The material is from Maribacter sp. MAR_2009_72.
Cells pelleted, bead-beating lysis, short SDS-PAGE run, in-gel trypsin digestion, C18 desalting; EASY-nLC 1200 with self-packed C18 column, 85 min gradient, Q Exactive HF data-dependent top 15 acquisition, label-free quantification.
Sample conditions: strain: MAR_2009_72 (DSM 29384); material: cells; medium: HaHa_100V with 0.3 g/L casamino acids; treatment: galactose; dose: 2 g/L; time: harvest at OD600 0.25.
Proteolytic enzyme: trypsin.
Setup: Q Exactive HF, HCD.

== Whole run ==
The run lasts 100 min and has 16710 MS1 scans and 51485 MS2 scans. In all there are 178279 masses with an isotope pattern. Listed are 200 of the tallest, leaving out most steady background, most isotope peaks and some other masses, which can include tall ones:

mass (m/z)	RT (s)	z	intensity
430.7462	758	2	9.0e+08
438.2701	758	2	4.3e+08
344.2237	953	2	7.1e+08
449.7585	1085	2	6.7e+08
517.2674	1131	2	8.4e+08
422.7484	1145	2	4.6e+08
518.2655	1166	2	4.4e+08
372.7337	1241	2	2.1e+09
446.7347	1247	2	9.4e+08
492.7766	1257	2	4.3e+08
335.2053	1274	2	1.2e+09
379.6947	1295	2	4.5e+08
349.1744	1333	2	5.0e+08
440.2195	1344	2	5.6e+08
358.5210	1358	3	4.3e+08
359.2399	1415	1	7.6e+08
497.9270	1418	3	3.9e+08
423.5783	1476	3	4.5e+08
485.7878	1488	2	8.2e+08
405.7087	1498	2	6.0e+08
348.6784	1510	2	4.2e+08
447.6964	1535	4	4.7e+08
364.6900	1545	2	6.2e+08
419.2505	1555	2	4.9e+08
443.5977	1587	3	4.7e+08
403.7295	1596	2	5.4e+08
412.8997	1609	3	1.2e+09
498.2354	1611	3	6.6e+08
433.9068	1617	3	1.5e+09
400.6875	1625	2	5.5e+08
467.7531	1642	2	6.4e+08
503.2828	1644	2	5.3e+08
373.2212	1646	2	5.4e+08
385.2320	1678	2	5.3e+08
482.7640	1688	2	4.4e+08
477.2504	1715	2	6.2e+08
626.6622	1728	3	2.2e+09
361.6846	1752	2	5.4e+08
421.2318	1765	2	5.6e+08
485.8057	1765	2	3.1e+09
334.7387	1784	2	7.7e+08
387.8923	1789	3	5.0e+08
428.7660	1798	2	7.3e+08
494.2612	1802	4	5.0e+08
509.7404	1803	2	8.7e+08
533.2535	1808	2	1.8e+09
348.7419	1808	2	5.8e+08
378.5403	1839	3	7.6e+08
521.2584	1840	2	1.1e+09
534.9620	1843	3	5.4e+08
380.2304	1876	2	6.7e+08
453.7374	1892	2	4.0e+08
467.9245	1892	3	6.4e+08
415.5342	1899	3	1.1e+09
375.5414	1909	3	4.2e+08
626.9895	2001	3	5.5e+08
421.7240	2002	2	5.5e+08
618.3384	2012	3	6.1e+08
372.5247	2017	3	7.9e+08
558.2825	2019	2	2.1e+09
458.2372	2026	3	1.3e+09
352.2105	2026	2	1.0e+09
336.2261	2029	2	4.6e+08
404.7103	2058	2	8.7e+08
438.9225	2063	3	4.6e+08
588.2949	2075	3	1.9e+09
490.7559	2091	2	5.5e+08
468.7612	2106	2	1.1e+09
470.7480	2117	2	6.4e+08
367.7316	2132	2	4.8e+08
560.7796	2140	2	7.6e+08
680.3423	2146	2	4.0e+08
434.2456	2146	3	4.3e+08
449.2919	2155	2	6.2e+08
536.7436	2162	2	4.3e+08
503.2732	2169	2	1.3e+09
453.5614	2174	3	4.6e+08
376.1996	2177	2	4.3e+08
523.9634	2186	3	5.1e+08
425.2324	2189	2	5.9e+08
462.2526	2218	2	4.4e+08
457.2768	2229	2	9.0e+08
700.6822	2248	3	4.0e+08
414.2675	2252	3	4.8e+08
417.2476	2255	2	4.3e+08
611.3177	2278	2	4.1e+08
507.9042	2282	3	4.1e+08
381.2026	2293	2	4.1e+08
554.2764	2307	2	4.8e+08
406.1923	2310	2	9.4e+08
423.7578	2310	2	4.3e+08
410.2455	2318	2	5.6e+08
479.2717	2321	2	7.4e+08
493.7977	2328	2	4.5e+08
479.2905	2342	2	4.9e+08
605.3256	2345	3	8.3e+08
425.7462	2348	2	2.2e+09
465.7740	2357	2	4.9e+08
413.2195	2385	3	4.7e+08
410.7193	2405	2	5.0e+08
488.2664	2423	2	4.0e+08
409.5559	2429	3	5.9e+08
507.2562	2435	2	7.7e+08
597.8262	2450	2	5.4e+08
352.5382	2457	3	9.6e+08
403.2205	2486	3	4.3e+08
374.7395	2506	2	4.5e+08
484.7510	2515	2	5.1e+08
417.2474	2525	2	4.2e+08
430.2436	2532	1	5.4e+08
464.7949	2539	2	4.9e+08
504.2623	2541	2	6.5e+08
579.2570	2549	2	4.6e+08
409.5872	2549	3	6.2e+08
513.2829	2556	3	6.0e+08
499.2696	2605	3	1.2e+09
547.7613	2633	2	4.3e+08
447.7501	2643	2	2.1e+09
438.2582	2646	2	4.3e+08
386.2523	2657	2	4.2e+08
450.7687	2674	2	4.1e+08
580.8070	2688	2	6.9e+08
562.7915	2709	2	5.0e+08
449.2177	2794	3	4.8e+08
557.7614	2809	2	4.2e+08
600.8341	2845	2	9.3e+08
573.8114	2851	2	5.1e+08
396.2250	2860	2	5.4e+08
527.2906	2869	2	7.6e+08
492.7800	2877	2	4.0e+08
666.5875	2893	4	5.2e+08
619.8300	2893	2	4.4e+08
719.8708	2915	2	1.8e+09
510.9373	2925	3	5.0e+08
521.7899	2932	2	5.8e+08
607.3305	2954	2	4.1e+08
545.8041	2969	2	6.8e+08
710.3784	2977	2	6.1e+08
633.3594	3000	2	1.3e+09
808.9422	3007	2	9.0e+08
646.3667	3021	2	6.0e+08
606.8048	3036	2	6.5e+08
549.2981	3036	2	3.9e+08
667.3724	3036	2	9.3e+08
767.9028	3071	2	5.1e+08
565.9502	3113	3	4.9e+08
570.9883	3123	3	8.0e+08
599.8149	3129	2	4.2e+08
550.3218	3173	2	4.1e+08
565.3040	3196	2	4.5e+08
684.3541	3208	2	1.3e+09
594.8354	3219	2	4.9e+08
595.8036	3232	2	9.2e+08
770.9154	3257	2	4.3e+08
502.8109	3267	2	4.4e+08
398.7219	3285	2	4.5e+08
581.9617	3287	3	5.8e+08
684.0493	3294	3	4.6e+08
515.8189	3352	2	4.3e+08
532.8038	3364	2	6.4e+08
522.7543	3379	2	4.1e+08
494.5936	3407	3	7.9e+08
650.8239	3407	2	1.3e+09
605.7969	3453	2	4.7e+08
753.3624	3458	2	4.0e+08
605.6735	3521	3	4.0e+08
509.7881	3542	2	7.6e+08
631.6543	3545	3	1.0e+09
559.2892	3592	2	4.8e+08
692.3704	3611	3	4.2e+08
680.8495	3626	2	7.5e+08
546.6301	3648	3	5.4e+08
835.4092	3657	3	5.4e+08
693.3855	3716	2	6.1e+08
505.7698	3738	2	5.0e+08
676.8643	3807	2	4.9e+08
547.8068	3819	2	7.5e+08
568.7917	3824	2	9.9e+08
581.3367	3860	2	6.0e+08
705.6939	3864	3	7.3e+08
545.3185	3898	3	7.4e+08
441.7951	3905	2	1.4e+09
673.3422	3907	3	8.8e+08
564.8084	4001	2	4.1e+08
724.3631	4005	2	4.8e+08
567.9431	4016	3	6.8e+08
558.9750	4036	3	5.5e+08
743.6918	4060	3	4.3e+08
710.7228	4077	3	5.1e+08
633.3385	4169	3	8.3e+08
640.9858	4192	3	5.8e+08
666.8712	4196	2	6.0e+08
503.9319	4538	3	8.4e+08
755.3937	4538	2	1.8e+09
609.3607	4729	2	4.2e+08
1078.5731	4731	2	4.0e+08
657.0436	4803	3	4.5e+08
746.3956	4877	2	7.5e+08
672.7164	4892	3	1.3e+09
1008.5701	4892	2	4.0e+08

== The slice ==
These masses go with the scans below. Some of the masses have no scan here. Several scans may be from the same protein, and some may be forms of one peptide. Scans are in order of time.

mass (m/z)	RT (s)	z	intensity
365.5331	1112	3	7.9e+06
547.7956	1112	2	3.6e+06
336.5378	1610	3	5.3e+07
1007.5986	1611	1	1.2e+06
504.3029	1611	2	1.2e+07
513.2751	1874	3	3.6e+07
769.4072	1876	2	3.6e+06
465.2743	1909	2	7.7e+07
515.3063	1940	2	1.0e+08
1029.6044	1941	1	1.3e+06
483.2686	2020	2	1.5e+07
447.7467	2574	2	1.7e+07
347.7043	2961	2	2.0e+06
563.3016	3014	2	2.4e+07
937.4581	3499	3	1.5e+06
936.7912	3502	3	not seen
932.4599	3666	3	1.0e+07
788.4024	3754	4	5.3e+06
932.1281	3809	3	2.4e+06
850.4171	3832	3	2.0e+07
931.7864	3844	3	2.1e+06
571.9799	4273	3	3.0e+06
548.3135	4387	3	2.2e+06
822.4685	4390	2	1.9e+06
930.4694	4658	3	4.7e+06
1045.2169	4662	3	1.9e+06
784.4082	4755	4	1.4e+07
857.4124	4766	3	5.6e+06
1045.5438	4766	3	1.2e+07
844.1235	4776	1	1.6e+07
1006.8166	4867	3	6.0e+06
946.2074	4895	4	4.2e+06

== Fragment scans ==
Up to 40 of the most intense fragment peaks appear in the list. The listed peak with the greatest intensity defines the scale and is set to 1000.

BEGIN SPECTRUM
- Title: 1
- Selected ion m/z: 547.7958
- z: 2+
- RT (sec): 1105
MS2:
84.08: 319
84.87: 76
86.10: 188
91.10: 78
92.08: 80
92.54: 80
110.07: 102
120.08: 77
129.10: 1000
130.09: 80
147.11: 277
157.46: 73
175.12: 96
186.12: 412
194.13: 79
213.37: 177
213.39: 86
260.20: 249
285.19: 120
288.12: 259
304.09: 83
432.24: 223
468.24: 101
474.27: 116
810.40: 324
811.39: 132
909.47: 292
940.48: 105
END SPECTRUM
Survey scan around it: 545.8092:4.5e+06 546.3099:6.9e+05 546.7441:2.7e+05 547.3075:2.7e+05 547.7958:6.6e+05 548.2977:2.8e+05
Suggested sequence: GKVENVSSFK [85%]; something else [15%]
Peak labels: 84.08: imm. K-NH3; 120.08: imm. F; 129.10: y1-H2O; 130.09: y1-NH3; 147.11: y1; 186.12: b2; 285.19: b3; 468.24: y4; 810.40: y7; 909.47: y8

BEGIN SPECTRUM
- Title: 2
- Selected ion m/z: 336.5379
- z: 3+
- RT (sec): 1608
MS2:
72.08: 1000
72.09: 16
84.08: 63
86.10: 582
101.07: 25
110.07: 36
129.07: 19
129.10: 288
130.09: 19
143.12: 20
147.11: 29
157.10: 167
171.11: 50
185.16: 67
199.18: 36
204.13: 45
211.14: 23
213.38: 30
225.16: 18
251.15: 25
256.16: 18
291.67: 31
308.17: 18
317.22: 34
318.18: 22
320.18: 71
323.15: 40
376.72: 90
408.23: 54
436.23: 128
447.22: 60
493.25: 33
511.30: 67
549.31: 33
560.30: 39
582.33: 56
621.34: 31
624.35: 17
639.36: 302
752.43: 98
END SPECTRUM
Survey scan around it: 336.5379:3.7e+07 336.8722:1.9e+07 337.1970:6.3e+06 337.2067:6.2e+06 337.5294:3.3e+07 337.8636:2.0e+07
Suggested sequence: VGVLGAGHLGK [99%]
Protein: Predicted dehydrogenase (SAMN05192545_1174, A0ABY0U9S8, Maribacter dokdonensis)
Peak labels: 72.08: imm. V; 84.08: imm. K-NH3; 86.10: imm. L/I; 101.07: int. GA-CO; 110.07: imm. H; 129.07: int. GA; 129.10: a2; 130.09: y1-NH3; 143.12: int. LG-CO; 147.11: y1; 157.10: b2; 171.11: int. LG; 204.13: y2; 251.15: int. HL; 291.67: y6^2; 308.17: int. GHL; 317.22: y3; 320.18: y7^2; 323.15: int. GAGH; 376.72: y8^2; 511.30: y5; 582.33: y6; 639.36: y7; 752.43: y8

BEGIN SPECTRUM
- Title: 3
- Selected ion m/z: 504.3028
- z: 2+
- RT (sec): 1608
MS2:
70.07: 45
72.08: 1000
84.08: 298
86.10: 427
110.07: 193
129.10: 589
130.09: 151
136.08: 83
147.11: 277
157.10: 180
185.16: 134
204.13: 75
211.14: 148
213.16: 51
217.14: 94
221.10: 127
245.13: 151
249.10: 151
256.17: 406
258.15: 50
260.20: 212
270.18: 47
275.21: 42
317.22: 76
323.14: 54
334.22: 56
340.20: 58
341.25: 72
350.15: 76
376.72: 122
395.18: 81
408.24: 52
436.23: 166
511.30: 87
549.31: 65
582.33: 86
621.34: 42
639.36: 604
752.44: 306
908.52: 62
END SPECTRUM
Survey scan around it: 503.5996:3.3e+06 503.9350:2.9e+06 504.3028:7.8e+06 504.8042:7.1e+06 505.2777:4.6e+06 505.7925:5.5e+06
The same neutral mass as scan 2, in a different charge state and at about the same time. Recurring here: that scan's y1, y2, y3, y5, y6, y7, y8 and y8^2.
Suggested sequence: VGVLGAGHLGK [99%]
Protein: Predicted dehydrogenase (SAMN05192545_1174, A0ABY0U9S8, Maribacter dokdonensis)
Peak labels: 72.08: imm. V; 84.08: imm. K-NH3; 86.10: imm. L/I; 110.07: imm. H; 129.10: a2; 130.09: y1-NH3; 147.11: y1; 157.10: b2; 185.16: int. VL-CO; 204.13: y2; 213.16: int. VL; 256.17: b3; 270.18: int. GVL; 317.22: y3; 376.72: y8^2; 511.30: y5; 582.33: y6; 639.36: y7; 752.44: y8; 908.52: y10

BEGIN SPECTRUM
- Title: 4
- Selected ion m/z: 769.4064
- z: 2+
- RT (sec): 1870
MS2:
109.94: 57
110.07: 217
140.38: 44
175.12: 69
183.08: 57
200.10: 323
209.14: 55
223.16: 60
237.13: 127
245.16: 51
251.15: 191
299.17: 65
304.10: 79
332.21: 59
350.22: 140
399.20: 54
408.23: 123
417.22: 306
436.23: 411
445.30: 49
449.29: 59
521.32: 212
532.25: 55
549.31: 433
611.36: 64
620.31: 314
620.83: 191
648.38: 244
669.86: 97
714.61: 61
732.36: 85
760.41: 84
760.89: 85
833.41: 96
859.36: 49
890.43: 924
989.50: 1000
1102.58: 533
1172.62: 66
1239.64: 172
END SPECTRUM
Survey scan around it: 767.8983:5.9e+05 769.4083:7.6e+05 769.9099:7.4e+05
Suggested sequence: AQVHLVGTSIDQNR [99%]
Peak labels: 110.07: imm. H; 175.12: y1; 183.08: b2-NH3; 200.10: b2; 209.14: int. VH-CO; 223.16: int. HL-CO; 237.13: int. VH; 251.15: int. HL; 299.17: b3; 350.22: int. VHL; 408.23: a4; 417.22: y3; 436.23: b4; 521.32: a5; 532.25: y4; 549.31: b5; 620.31: y11^2; 648.38: b6; 669.86: y12^2; 732.36: y6; 760.41: p-H2O^2; 760.89: p-NH3^2; 833.41: y7; 890.43: y8; 989.50: y9; 1102.58: y10; 1239.64: y11

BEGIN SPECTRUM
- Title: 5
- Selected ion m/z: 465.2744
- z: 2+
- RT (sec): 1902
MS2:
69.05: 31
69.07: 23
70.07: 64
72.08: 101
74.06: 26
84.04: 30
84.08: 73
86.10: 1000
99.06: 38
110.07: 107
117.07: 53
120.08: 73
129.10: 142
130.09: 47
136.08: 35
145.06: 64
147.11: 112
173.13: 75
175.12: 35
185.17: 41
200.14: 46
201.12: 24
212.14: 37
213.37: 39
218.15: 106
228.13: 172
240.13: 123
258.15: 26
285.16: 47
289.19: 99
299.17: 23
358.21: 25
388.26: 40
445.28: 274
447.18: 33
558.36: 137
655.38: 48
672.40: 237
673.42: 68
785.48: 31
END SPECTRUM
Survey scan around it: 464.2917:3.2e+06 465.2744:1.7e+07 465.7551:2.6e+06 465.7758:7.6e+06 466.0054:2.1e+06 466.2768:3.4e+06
Suggested sequence: GSINLGVAAK [99%]
Peak labels: 72.08: imm. V; 84.08: imm. K-NH3; 86.10: imm. L/I; 117.07: a2; 129.10: y1-H2O; 130.09: y1-NH3; 145.06: b2; 147.11: y1; 200.14: y2-H2O; 201.12: y2-NH3; 218.15: y2; 228.13: int. IN; 240.13: b3-H2O; 258.15: b3; 285.16: int. NLG; 289.19: y3; 299.17: int. GVAA; 388.26: y4; 445.28: y5; 558.36: y6; 655.38: y7-NH3; 672.40: y7; 785.48: y8

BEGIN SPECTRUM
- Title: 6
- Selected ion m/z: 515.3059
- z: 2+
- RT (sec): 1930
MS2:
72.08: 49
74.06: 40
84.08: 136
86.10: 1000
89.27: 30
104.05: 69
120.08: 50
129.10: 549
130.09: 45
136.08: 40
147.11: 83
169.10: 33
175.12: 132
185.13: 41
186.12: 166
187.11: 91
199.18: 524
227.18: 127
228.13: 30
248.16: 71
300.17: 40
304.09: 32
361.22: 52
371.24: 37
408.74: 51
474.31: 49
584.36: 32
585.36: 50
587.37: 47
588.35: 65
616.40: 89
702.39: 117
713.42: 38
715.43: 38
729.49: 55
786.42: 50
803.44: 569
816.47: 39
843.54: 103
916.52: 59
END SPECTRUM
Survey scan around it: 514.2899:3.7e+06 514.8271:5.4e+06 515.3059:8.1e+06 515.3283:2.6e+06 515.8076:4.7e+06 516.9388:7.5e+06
Suggested sequence: IITNNLSVR [99%]
Peak labels: 72.08: imm. V; 74.06: imm. T; 86.10: imm. L/I; 169.10: int. SV-H2O; 175.12: y1; 187.11: int. SV; 199.18: a2; 227.18: b2; 228.13: int. NL; 361.22: y3; 474.31: y4; 588.35: y5; 702.39: y6; 786.42: y7-NH3; 803.44: y7; 916.52: y8

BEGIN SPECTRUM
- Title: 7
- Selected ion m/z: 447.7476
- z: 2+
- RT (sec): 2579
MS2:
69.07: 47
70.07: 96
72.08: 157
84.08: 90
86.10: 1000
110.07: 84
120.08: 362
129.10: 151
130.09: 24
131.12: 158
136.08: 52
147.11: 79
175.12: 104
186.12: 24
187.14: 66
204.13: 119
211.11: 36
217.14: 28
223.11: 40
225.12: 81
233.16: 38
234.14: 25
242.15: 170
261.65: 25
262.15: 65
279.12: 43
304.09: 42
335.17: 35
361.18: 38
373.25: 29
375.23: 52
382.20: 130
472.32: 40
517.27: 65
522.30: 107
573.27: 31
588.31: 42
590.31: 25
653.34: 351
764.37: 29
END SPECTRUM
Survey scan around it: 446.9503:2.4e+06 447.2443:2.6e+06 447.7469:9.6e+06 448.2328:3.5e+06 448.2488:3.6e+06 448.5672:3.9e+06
Suggested sequence: IQMFISR [99%]
Protein: histidine kinase (SAMN05192545_2479, A0ABY0UP61, Maribacter dokdonensis)
Peak labels: 86.10: imm. L/I; 120.08: imm. F; 175.12: y1; 225.12: b2-NH3; 242.15: b2; 261.65: y4^2; 262.15: y2; 279.12: int. MF; 375.23: y3; 382.20: y6-H2O^2; 522.30: y4; 653.34: y5; 764.37: y6-NH3

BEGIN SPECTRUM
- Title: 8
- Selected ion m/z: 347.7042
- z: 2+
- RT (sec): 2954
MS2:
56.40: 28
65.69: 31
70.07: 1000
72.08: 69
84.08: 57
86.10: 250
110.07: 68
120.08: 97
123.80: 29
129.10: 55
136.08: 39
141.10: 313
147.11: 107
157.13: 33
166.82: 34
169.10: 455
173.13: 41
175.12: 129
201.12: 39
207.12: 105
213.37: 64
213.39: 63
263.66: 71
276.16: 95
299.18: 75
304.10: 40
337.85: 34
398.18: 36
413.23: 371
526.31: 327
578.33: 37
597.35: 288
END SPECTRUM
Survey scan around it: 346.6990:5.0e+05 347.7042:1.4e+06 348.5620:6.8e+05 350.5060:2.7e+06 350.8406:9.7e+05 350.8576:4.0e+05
Suggested sequence: no reliable match

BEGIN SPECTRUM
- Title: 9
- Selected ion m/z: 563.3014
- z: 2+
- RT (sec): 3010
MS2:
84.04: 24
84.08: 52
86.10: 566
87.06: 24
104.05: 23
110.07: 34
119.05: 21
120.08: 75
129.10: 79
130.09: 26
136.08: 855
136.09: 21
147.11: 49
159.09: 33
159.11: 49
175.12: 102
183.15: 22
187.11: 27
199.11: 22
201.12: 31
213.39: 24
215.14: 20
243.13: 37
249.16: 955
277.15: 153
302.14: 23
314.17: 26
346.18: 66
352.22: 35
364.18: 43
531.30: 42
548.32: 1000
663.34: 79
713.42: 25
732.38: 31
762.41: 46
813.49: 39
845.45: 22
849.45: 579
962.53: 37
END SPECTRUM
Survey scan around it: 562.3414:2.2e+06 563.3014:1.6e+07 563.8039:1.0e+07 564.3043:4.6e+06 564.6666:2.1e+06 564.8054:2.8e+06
Suggested sequence: YISVDPYLR [95%]; YLSVDPYLR [5%]
These differ only by I and L, which have the same mass.
Protein: Enoyl reductase (ER) domain-containing protein (SAMN05192545_1377, A0ABY0UC94, Maribacter dokdonensis)
Peak labels (best match): 86.10: imm. L/I; 136.08: imm. Y; 159.11: int. SV-CO; 175.12: y1; 187.11: int. SV; 201.12: int. IS; 249.16: a2; 277.15: b2; 302.14: int. SVD; 346.18: b3-H2O; 364.18: b3; 531.30: y4-NH3; 548.32: y4; 663.34: y5; 762.41: y6; 849.45: y7; 962.53: y8

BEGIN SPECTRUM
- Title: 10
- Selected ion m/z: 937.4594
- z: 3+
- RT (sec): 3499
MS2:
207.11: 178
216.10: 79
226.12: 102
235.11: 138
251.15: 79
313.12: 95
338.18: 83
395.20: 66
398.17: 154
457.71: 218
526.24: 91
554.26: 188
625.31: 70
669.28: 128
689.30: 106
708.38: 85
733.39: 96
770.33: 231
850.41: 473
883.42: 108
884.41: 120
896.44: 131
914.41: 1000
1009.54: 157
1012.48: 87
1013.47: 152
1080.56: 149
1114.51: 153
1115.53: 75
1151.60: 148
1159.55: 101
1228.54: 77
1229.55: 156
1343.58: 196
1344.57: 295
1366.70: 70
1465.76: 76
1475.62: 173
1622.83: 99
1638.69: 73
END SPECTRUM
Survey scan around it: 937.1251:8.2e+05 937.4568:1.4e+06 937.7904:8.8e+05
Suggested sequence: LGMPVNHFIAATNVNDTVPQYMM(+15.99)TK picked at isotope +2 [85%]; LGMPVNHFIAATNVNDTVPQYM(+15.99)MTK picked at isotope +2 [5%]
Same sequence; the site is what is uncertain.
Peak labels (best match): 216.10: int. TN; 226.12: int. PQ; 395.20: y3; 457.71: y7^2; 526.24: y4; 689.30: y5; 708.38: int. PVNHFI; 733.39: b14^2; 850.41: y7-CH4SO; 896.44: b8; 914.41: y7; 1009.54: b9; 1013.47: y8; 1080.56: b10; 1114.51: y9; 1151.60: b11; 1229.55: y10; 1343.58: y11; 1344.57: y11+i; 1366.70: b13; 1465.76: b14

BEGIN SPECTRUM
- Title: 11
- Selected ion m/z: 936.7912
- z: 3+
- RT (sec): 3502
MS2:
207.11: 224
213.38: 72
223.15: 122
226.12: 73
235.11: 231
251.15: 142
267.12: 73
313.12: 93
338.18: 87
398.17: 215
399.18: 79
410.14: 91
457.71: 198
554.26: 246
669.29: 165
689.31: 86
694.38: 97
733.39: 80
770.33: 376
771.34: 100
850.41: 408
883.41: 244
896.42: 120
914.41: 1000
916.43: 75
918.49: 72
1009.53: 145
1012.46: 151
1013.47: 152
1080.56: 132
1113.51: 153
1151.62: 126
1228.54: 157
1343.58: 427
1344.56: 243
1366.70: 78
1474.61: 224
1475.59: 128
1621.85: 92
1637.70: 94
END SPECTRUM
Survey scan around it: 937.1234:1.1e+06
Suggested sequence: LGMPVNHFIAATNVNDTVPQYMM(+15.99)TK [45%]; LGMPVNHFIAATNVNDTVPQYM(+15.99)MTK [45%]
Same sequence; the site is what is uncertain.
Peak labels (best match): 399.18: int. NHF; 457.71: y7^2; 689.31: y5; 733.39: b14^2; 770.33: y13-NH3^2; 850.41: y7-CH4SO; 914.41: y7; 1009.53: b9; 1013.47: y8; 1080.56: b10; 1151.62: b11; 1343.58: y11; 1366.70: b13

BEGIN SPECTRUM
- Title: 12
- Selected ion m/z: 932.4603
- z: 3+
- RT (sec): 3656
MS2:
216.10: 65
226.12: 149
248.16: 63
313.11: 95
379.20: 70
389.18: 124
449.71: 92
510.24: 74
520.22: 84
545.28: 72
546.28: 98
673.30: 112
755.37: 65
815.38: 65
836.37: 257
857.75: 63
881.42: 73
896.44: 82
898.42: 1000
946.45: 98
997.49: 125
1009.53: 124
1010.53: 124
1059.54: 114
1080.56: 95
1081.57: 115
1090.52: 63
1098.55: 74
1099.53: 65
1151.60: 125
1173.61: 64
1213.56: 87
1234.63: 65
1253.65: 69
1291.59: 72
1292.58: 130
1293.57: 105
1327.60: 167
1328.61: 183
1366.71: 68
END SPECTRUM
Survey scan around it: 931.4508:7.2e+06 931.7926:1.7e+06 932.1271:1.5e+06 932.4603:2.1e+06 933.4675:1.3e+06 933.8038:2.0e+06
Suggested sequence: LGMPVNHFIAATNVNDTVPQYMMTK picked at isotope +3 [98%]
Peak labels: 216.10: int. TN; 226.12: int. PQ; 248.16: y2; 379.20: y3; 389.18: int. PQY; 449.71: y7^2; 510.24: y4; 520.22: int. PQYM; 673.30: y5; 896.44: b8; 898.42: y7; 997.49: y8; 1009.53: b9; 1010.53: b9+i; 1080.56: b10; 1081.57: b10+i; 1098.55: y9; 1151.60: b11; 1213.56: y10; 1234.63: b12-H2O; 1327.60: y11; 1328.61: y11+i; 1366.71: b13

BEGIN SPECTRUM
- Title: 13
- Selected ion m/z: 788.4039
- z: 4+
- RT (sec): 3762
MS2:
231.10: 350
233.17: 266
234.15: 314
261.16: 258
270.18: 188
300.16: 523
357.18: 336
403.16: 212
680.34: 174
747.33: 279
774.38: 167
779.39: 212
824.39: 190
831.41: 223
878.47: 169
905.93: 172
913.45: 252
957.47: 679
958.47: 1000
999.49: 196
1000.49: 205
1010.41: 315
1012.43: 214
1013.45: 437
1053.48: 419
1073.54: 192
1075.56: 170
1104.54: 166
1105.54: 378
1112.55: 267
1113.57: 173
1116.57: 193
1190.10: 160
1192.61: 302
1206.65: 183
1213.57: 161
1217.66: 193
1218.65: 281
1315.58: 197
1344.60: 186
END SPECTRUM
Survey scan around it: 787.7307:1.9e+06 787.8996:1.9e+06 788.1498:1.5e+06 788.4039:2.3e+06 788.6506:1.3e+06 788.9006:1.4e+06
Suggested sequence: LGELTQEFSGVSVKVEDGQAWVTRPSDSK picked at isotope +1 [60%]; something else [40%]
Peak labels: 234.15: y2; 300.16: b3; 1075.56: y9; 1116.57: y21^2; 1190.10: y22^2

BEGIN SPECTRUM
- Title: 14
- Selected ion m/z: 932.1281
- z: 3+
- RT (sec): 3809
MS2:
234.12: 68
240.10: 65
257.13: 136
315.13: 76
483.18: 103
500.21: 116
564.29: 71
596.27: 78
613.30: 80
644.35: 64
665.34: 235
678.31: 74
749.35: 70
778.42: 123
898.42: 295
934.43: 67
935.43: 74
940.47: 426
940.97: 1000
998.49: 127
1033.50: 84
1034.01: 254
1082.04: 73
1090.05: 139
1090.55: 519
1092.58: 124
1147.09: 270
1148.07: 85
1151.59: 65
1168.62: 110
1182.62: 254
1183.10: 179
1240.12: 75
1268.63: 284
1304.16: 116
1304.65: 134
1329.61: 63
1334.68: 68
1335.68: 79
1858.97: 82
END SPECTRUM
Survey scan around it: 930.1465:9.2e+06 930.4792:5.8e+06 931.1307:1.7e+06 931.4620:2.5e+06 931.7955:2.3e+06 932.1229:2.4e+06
Suggested sequence: LGMPVNHFIAATNVNDTVPQYMMTK picked at isotope +2 [40%]; something else [60%]
Peak labels: 898.42: y7; 1082.04: y19-H2O^2; 1148.07: y20^2; 1151.59: b11

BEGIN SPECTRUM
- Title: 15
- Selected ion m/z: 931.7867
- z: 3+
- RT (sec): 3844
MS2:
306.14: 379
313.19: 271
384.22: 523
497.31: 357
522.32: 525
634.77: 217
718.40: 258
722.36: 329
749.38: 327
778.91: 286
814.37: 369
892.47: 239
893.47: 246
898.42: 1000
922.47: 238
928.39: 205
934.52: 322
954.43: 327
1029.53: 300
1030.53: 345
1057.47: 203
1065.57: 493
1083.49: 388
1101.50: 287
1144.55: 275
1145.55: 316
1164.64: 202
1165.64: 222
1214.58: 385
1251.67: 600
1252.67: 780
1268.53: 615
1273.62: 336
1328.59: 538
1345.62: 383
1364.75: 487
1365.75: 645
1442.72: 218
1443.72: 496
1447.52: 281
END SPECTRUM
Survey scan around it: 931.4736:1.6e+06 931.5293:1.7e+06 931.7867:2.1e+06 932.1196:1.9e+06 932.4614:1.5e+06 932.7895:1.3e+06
Suggested sequence: LGMPVNHFIAATNVN(+0.98)DTVPQYMMTK [50%]; something else [50%]
Peak labels: 749.38: b7; 898.42: y7; 1252.67: b12; 1273.62: b23^2; 1328.59: y11

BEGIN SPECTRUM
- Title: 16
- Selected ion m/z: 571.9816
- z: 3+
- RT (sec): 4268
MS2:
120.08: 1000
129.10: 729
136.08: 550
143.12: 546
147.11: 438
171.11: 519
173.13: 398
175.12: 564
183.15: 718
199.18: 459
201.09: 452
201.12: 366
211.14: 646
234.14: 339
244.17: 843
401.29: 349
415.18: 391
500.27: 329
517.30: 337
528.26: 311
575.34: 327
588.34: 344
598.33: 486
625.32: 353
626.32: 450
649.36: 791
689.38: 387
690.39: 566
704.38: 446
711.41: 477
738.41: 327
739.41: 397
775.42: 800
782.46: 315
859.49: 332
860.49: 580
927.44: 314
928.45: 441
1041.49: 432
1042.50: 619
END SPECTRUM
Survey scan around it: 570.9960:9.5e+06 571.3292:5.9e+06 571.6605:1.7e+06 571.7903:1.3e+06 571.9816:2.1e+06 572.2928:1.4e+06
Suggested sequence: VGEPISSGIVAEVLESK [90%]
Protein: Enoyl reductase (ER) domain-containing protein (SAMN05192545_1377, A0ABY0UC94, Maribacter dokdonensis)
Peak labels: 129.10: a2; 147.11: y1; 234.14: y2; 575.34: y5; 704.38: y6; 775.42: y7
Likely co-fragmented peptide: LGEDIPIIGLTATATPK (3+), giving 171.11: b2; 244.17: y2; 415.18: b4; 517.30: y5; 528.26: b5; 588.34: y6; 625.32: b6; 689.38: y7; 859.49: y9

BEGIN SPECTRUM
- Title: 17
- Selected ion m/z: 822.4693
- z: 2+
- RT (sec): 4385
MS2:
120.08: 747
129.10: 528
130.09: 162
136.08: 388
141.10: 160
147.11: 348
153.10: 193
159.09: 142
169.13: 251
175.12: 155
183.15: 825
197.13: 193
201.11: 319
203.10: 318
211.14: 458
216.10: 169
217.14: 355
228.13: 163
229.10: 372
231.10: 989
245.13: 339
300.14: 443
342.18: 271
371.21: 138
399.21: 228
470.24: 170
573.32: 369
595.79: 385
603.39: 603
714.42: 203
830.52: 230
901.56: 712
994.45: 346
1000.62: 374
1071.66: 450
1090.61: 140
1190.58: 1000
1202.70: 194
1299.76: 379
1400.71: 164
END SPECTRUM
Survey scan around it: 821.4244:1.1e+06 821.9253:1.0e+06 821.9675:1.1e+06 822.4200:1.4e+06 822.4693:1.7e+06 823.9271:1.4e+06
Suggested sequence: TELPMAVAVQPFLVK picked at isotope +1 [99%]
Protein: Enoyl reductase (ER) domain-containing protein (SAMN05192545_1377, A0ABY0UC94, Maribacter dokdonensis)
Peak labels: 120.08: imm. F; 129.10: y1-H2O; 130.09: y1-NH3; 147.11: y1; 203.10: a2; 231.10: b2; 300.14: int. PMA; 342.18: int. LPM; 399.21: int. PMAV; 470.24: int. PMAVA; 603.39: y5; 714.42: y6-NH3; 830.52: y7; 901.56: y8; 1000.62: y9; 1071.66: y10; 1202.70: y11; 1299.76: y12

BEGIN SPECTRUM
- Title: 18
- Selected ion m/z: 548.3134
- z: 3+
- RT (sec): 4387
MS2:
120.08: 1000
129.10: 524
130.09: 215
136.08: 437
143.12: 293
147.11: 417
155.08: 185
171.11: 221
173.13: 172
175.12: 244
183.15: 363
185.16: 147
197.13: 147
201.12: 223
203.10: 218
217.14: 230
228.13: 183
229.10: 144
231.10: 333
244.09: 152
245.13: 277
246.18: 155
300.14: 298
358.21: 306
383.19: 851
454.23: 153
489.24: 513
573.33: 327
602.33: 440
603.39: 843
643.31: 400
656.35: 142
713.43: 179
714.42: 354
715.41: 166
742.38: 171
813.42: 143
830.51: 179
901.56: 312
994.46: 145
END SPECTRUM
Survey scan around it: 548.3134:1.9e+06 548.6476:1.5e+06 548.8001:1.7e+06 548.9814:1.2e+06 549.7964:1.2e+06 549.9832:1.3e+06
Suggested sequence: TELPMAVAVQPFLVK [99%]
Protein: Enoyl reductase (ER) domain-containing protein (SAMN05192545_1377, A0ABY0UC94, Maribacter dokdonensis)
Peak labels: 120.08: imm. F; 129.10: y1-H2O; 130.09: y1-NH3; 147.11: y1; 203.10: a2; 231.10: b2; 246.18: y2; 300.14: int. PMA; 358.21: int. PFL; 603.39: y5; 643.31: b6; 714.42: y6-NH3; 742.38: b7; 813.42: b8; 830.51: y7; 901.56: y8

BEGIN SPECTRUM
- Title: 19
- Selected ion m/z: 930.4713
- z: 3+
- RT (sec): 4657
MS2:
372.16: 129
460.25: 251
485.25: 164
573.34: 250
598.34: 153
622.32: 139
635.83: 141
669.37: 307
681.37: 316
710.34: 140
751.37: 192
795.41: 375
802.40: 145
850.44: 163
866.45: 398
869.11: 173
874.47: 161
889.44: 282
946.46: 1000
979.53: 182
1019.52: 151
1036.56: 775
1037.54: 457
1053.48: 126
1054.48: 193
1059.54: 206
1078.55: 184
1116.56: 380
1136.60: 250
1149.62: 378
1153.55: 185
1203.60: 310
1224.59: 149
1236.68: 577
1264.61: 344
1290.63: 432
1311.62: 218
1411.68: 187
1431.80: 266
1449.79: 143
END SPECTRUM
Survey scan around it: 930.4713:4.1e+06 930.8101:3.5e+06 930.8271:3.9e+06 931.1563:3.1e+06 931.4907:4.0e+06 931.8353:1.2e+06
Suggested sequence: ELNKEFLYVYSLSSGIGSNDIGLDR [99%]
Peak labels: 460.25: y4; 573.34: y5; 802.40: y7; 874.47: b7; 889.44: y8; 946.46: y9; 1019.52: b8-H2O; 1059.54: y10; 1116.56: y11; 1136.60: b9; 1203.60: y12; 1290.63: y13

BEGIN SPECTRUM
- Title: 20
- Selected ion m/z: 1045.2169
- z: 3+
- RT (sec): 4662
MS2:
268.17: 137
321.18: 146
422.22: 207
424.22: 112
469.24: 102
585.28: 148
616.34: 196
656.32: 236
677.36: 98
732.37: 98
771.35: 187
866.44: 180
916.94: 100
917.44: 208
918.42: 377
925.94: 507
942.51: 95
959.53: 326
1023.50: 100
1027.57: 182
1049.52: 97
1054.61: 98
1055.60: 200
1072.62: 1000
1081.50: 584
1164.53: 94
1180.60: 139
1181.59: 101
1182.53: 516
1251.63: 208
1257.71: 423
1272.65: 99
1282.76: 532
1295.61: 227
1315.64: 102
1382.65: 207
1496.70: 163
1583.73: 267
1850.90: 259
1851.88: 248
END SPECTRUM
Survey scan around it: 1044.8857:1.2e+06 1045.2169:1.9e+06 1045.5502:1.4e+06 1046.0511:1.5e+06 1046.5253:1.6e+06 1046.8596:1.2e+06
Suggested sequence: KLVAFGATNGIPLPGLSNSLTYFDAYTSSK picked at isotope +1 [99%]
Peak labels: 268.17: int. GIP; 321.18: y3; 422.22: y4; 469.24: int. PGLSN; 656.32: y6; 771.35: y7; 916.94: y17-H2O^2; 917.44: y17-NH3^2; 918.42: y8; 925.94: y17^2; 942.51: b10-NH3; 959.53: b10; 1054.61: b11-H2O; 1055.60: b11-NH3; 1072.62: b11; 1164.53: y10-H2O; 1182.53: y10; 1282.76: b13; 1295.61: y11; 1382.65: y12; 1496.70: y13; 1583.73: y14; 1850.90: y17

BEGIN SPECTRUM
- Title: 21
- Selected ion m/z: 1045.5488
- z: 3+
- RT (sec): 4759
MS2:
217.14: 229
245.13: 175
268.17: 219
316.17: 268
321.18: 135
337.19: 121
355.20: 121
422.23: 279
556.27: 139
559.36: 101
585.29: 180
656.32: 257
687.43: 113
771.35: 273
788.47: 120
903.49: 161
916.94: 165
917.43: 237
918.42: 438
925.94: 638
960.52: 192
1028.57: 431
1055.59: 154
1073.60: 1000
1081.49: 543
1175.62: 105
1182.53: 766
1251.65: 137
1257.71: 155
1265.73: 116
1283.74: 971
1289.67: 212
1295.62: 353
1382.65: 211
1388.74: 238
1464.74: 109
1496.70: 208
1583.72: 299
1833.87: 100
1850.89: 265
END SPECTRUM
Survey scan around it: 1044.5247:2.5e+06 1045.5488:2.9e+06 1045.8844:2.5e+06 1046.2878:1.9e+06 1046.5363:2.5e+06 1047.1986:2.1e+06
Suggested sequence: KLVAFGATN(+0.98)GIPLPGLSNSLTYFDAYTSSK picked at isotope +1 [90%]
Peak labels: 268.17: int. GIP; 321.18: y3; 355.20: int. PGLS; 422.23: y4; 556.27: int. PGLSNS; 559.36: b5; 585.29: y5; 656.32: y6; 687.43: b7; 771.35: y7; 788.47: b8; 903.49: b9; 916.94: y17-H2O^2; 917.43: y17-NH3^2; 918.42: y8; 925.94: y17^2; 960.52: b10; 1055.59: b11-H2O; 1073.60: b11; 1081.49: y9; 1182.53: y10; 1265.73: b13-H2O; 1283.74: b13; 1295.62: y11; 1382.65: y12; 1496.70: y13; 1583.72: y14; 1833.87: y17-NH3; 1850.89: y17

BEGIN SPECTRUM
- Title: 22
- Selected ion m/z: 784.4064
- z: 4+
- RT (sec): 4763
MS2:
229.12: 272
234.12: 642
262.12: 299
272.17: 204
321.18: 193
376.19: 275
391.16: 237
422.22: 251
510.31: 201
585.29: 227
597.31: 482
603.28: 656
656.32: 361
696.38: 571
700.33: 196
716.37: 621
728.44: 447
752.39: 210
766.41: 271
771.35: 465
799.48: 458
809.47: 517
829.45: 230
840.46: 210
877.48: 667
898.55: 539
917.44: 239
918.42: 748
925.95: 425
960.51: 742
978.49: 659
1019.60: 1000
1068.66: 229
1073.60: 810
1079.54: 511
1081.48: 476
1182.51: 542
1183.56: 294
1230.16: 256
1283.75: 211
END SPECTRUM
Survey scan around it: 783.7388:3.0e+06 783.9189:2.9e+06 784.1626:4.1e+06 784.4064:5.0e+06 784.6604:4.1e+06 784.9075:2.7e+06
Suggested sequence: KLVAFGATN(+0.98)GIPLPGLSNSLTYFDAYTSSK picked at isotope +1 [90%]
Peak labels: 321.18: y3; 422.22: y4; 585.29: y5; 656.32: y6; 771.35: y7; 917.44: y17-NH3^2; 918.42: y8; 925.95: y17^2; 960.51: b10; 1073.60: b11; 1081.48: y9; 1283.75: b13

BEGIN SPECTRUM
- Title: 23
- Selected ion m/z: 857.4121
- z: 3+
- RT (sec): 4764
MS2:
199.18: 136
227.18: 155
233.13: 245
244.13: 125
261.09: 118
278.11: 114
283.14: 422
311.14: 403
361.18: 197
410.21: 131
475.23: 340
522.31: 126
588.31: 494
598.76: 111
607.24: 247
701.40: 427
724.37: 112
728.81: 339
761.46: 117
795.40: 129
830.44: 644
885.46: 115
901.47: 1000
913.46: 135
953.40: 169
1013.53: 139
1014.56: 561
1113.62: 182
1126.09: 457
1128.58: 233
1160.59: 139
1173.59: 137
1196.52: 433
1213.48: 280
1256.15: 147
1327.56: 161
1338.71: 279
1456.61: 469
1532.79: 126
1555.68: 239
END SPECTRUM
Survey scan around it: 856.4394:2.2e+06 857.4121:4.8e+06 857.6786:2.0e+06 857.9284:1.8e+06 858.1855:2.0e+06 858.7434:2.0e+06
Suggested sequence: SGVPYRYDEEMEVLAEIINGER picked at isotope +1 [99%]
Peak labels: 199.18: int. II-CO; 227.18: int. II; 244.13: b3; 261.09: int. EM; 361.18: y3; 475.23: y4; 588.31: y5; 598.76: b10^2; 701.40: y6; 728.81: b12^2; 830.44: y7; 901.47: y8; 1014.56: y9; 1113.62: y10; 1196.52: b10; 1327.56: b11; 1456.61: b12; 1555.68: b13

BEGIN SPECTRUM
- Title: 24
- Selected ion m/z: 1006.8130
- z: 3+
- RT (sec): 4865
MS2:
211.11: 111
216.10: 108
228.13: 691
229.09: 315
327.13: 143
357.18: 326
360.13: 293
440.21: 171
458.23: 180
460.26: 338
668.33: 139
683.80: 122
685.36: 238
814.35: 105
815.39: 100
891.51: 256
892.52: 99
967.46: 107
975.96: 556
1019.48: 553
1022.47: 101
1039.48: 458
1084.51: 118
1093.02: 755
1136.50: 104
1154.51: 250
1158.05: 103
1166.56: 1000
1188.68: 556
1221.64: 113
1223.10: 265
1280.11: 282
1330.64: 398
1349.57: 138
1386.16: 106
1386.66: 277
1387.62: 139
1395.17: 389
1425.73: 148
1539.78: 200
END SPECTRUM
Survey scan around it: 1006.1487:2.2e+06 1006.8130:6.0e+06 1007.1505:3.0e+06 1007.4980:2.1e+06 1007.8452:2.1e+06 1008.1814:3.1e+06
Suggested sequence: NIETNLFFSPILNFPDDFSTEDRER picked at isotope +2 [99%]
Peak labels: 211.11: b2-NH3; 216.10: int. TN; 228.13: b2; 357.18: b3; 440.21: b4-H2O; 458.23: b4; 460.26: y3; 668.33: b6-NH3; 683.80: y11^2; 685.36: b6; 814.35: y13^2; 815.39: b7-NH3; 967.46: y16-NH3^2; 975.96: y16^2; 1019.48: y17^2; 1022.47: y8-NH3; 1039.48: y8; 1084.51: y18-NH3^2; 1093.02: y18^2; 1136.50: y9-H2O; 1154.51: y9; 1158.05: y19-NH3^2; 1166.56: y19^2; 1223.10: y20^2; 1280.11: y21^2; 1330.64: y22^2; 1349.57: y11-NH3; 1386.16: y23-H2O^2; 1386.66: y23-NH3^2; 1395.17: y23^2

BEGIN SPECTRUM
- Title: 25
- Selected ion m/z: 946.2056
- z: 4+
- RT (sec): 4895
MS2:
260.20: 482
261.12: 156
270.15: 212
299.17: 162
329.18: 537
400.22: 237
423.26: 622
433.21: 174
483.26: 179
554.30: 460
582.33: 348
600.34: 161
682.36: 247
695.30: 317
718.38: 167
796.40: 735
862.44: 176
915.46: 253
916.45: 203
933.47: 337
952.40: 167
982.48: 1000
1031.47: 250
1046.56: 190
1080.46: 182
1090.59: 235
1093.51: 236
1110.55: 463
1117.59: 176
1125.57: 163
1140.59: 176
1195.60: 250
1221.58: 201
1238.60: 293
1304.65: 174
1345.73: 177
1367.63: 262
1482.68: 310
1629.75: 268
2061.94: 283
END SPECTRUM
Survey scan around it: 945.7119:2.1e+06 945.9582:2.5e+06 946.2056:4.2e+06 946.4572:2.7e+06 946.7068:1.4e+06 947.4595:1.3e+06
Suggested sequence: TNIATVFDAIALNNPYPATYFDEQQWNQMYLK picked at isotope +2 [45%]; TNIATVFDAIALN(+0.98)NPYPATYFDEQQWNQMYLK picked at isotope +1 [30%]; TNIATVFDAIALNN(+0.98)PYPATYFDEQQWNQMYLK picked at isotope +1 [25%]
The extra dalton could be deamidation or an isotope peak.
Peak labels (best match): 260.20: y2; 261.12: int. PY; 270.15: int. PAT; 299.17: int. NIA; 329.18: b3; 400.22: b4; 423.26: y3; 433.21: int. VFDA; 483.26: b5-H2O; 554.30: y4; 582.33: b6-H2O; 600.34: b6; 682.36: y5; 695.30: int. PATYFD; 796.40: y6; 862.44: b8; 915.46: b9-H2O; 916.45: b9-NH3; 933.47: b9; 982.48: y7; 1031.47: y16^2; 1046.56: b10; 1093.51: y8-NH3; 1110.55: y8; 1117.59: b11; 1221.58: y9-NH3; 1238.60: y9; 1367.63: y10; 1482.68: y11; 1629.75: y12; 2061.94: y16

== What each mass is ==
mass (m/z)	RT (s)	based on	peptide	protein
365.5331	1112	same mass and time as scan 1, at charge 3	GKVENVSSFK	-
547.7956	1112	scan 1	GKVENVSSFK	-
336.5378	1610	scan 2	VGVLGAGHLGK	Predicted dehydrogenase (A0ABY0U9S8)
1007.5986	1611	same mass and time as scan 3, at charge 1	VGVLGAGHLGK	Predicted dehydrogenase (A0ABY0U9S8)
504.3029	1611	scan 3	VGVLGAGHLGK	Predicted dehydrogenase (A0ABY0U9S8)
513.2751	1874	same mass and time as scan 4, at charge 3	AQVHLVGTSIDQNR	-
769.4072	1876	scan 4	AQVHLVGTSIDQNR	-
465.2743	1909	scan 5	GSINLGVAAK	-
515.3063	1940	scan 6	IITNNLSVR	-
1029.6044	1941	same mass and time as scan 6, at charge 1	IITNNLSVR	-
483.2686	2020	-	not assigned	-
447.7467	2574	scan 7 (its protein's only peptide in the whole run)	IQMFISR	histidine kinase (A0ABY0UP61) (rests on one peptide)
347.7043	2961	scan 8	not assigned	-
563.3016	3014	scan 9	YISVDPYLR	Enoyl reductase (ER) domain-containing protein (A0ABY0UC94)
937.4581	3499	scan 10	LGMPVNHFIAATNVNDTVPQYMM(+15.99)TK picked at isotope +2 (site uncertain)	-
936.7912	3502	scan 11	LGMPVNHFIAATNVNDTVPQYMM(+15.99)TK (site uncertain)	-
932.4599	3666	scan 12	LGMPVNHFIAATNVNDTVPQYMMTK picked at isotope +3	-
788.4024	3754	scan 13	LGELTQEFSGVSVKVEDGQAWVTRPSDSK picked at isotope +1 (uncertain)	-
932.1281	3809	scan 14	LGMPVNHFIAATNVNDTVPQYMMTK picked at isotope +2 (only a guess)	-
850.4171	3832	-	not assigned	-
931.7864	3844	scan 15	LGMPVNHFIAATNVN(+0.98)DTVPQYMMTK (uncertain)	-
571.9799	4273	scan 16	VGEPISSGIVAEVLESK	Enoyl reductase (ER) domain-containing protein (A0ABY0UC94)
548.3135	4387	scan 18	TELPMAVAVQPFLVK	Enoyl reductase (ER) domain-containing protein (A0ABY0UC94)
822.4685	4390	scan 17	TELPMAVAVQPFLVK picked at isotope +1	Enoyl reductase (ER) domain-containing protein (A0ABY0UC94)
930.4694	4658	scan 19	ELNKEFLYVYSLSSGIGSNDIGLDR	-
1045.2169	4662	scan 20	KLVAFGATNGIPLPGLSNSLTYFDAYTSSK picked at isotope +1	-
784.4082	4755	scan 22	KLVAFGATN(+0.98)GIPLPGLSNSLTYFDAYTSSK picked at isotope +1	-
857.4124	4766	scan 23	SGVPYRYDEEMEVLAEIINGER picked at isotope +1	-
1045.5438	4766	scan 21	KLVAFGATN(+0.98)GIPLPGLSNSLTYFDAYTSSK picked at isotope +1	-
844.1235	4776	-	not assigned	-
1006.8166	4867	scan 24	NIETNLFFSPILNFPDDFSTEDRER picked at isotope +2	-
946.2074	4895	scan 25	TNIATVFDAIALNNPYPATYFDEQQWNQMYLK picked at isotope +2 (uncertain)	-

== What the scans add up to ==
- Scans 9, 16, 17 and 18: 3 peptides of Enoyl reductase (ER) domain-containing protein (SAMN05192545_1377, A0ABY0UC94, Maribacter dokdonensis). These scans cover residues 42-50, 65-81 and 252-266 of its 332 residues.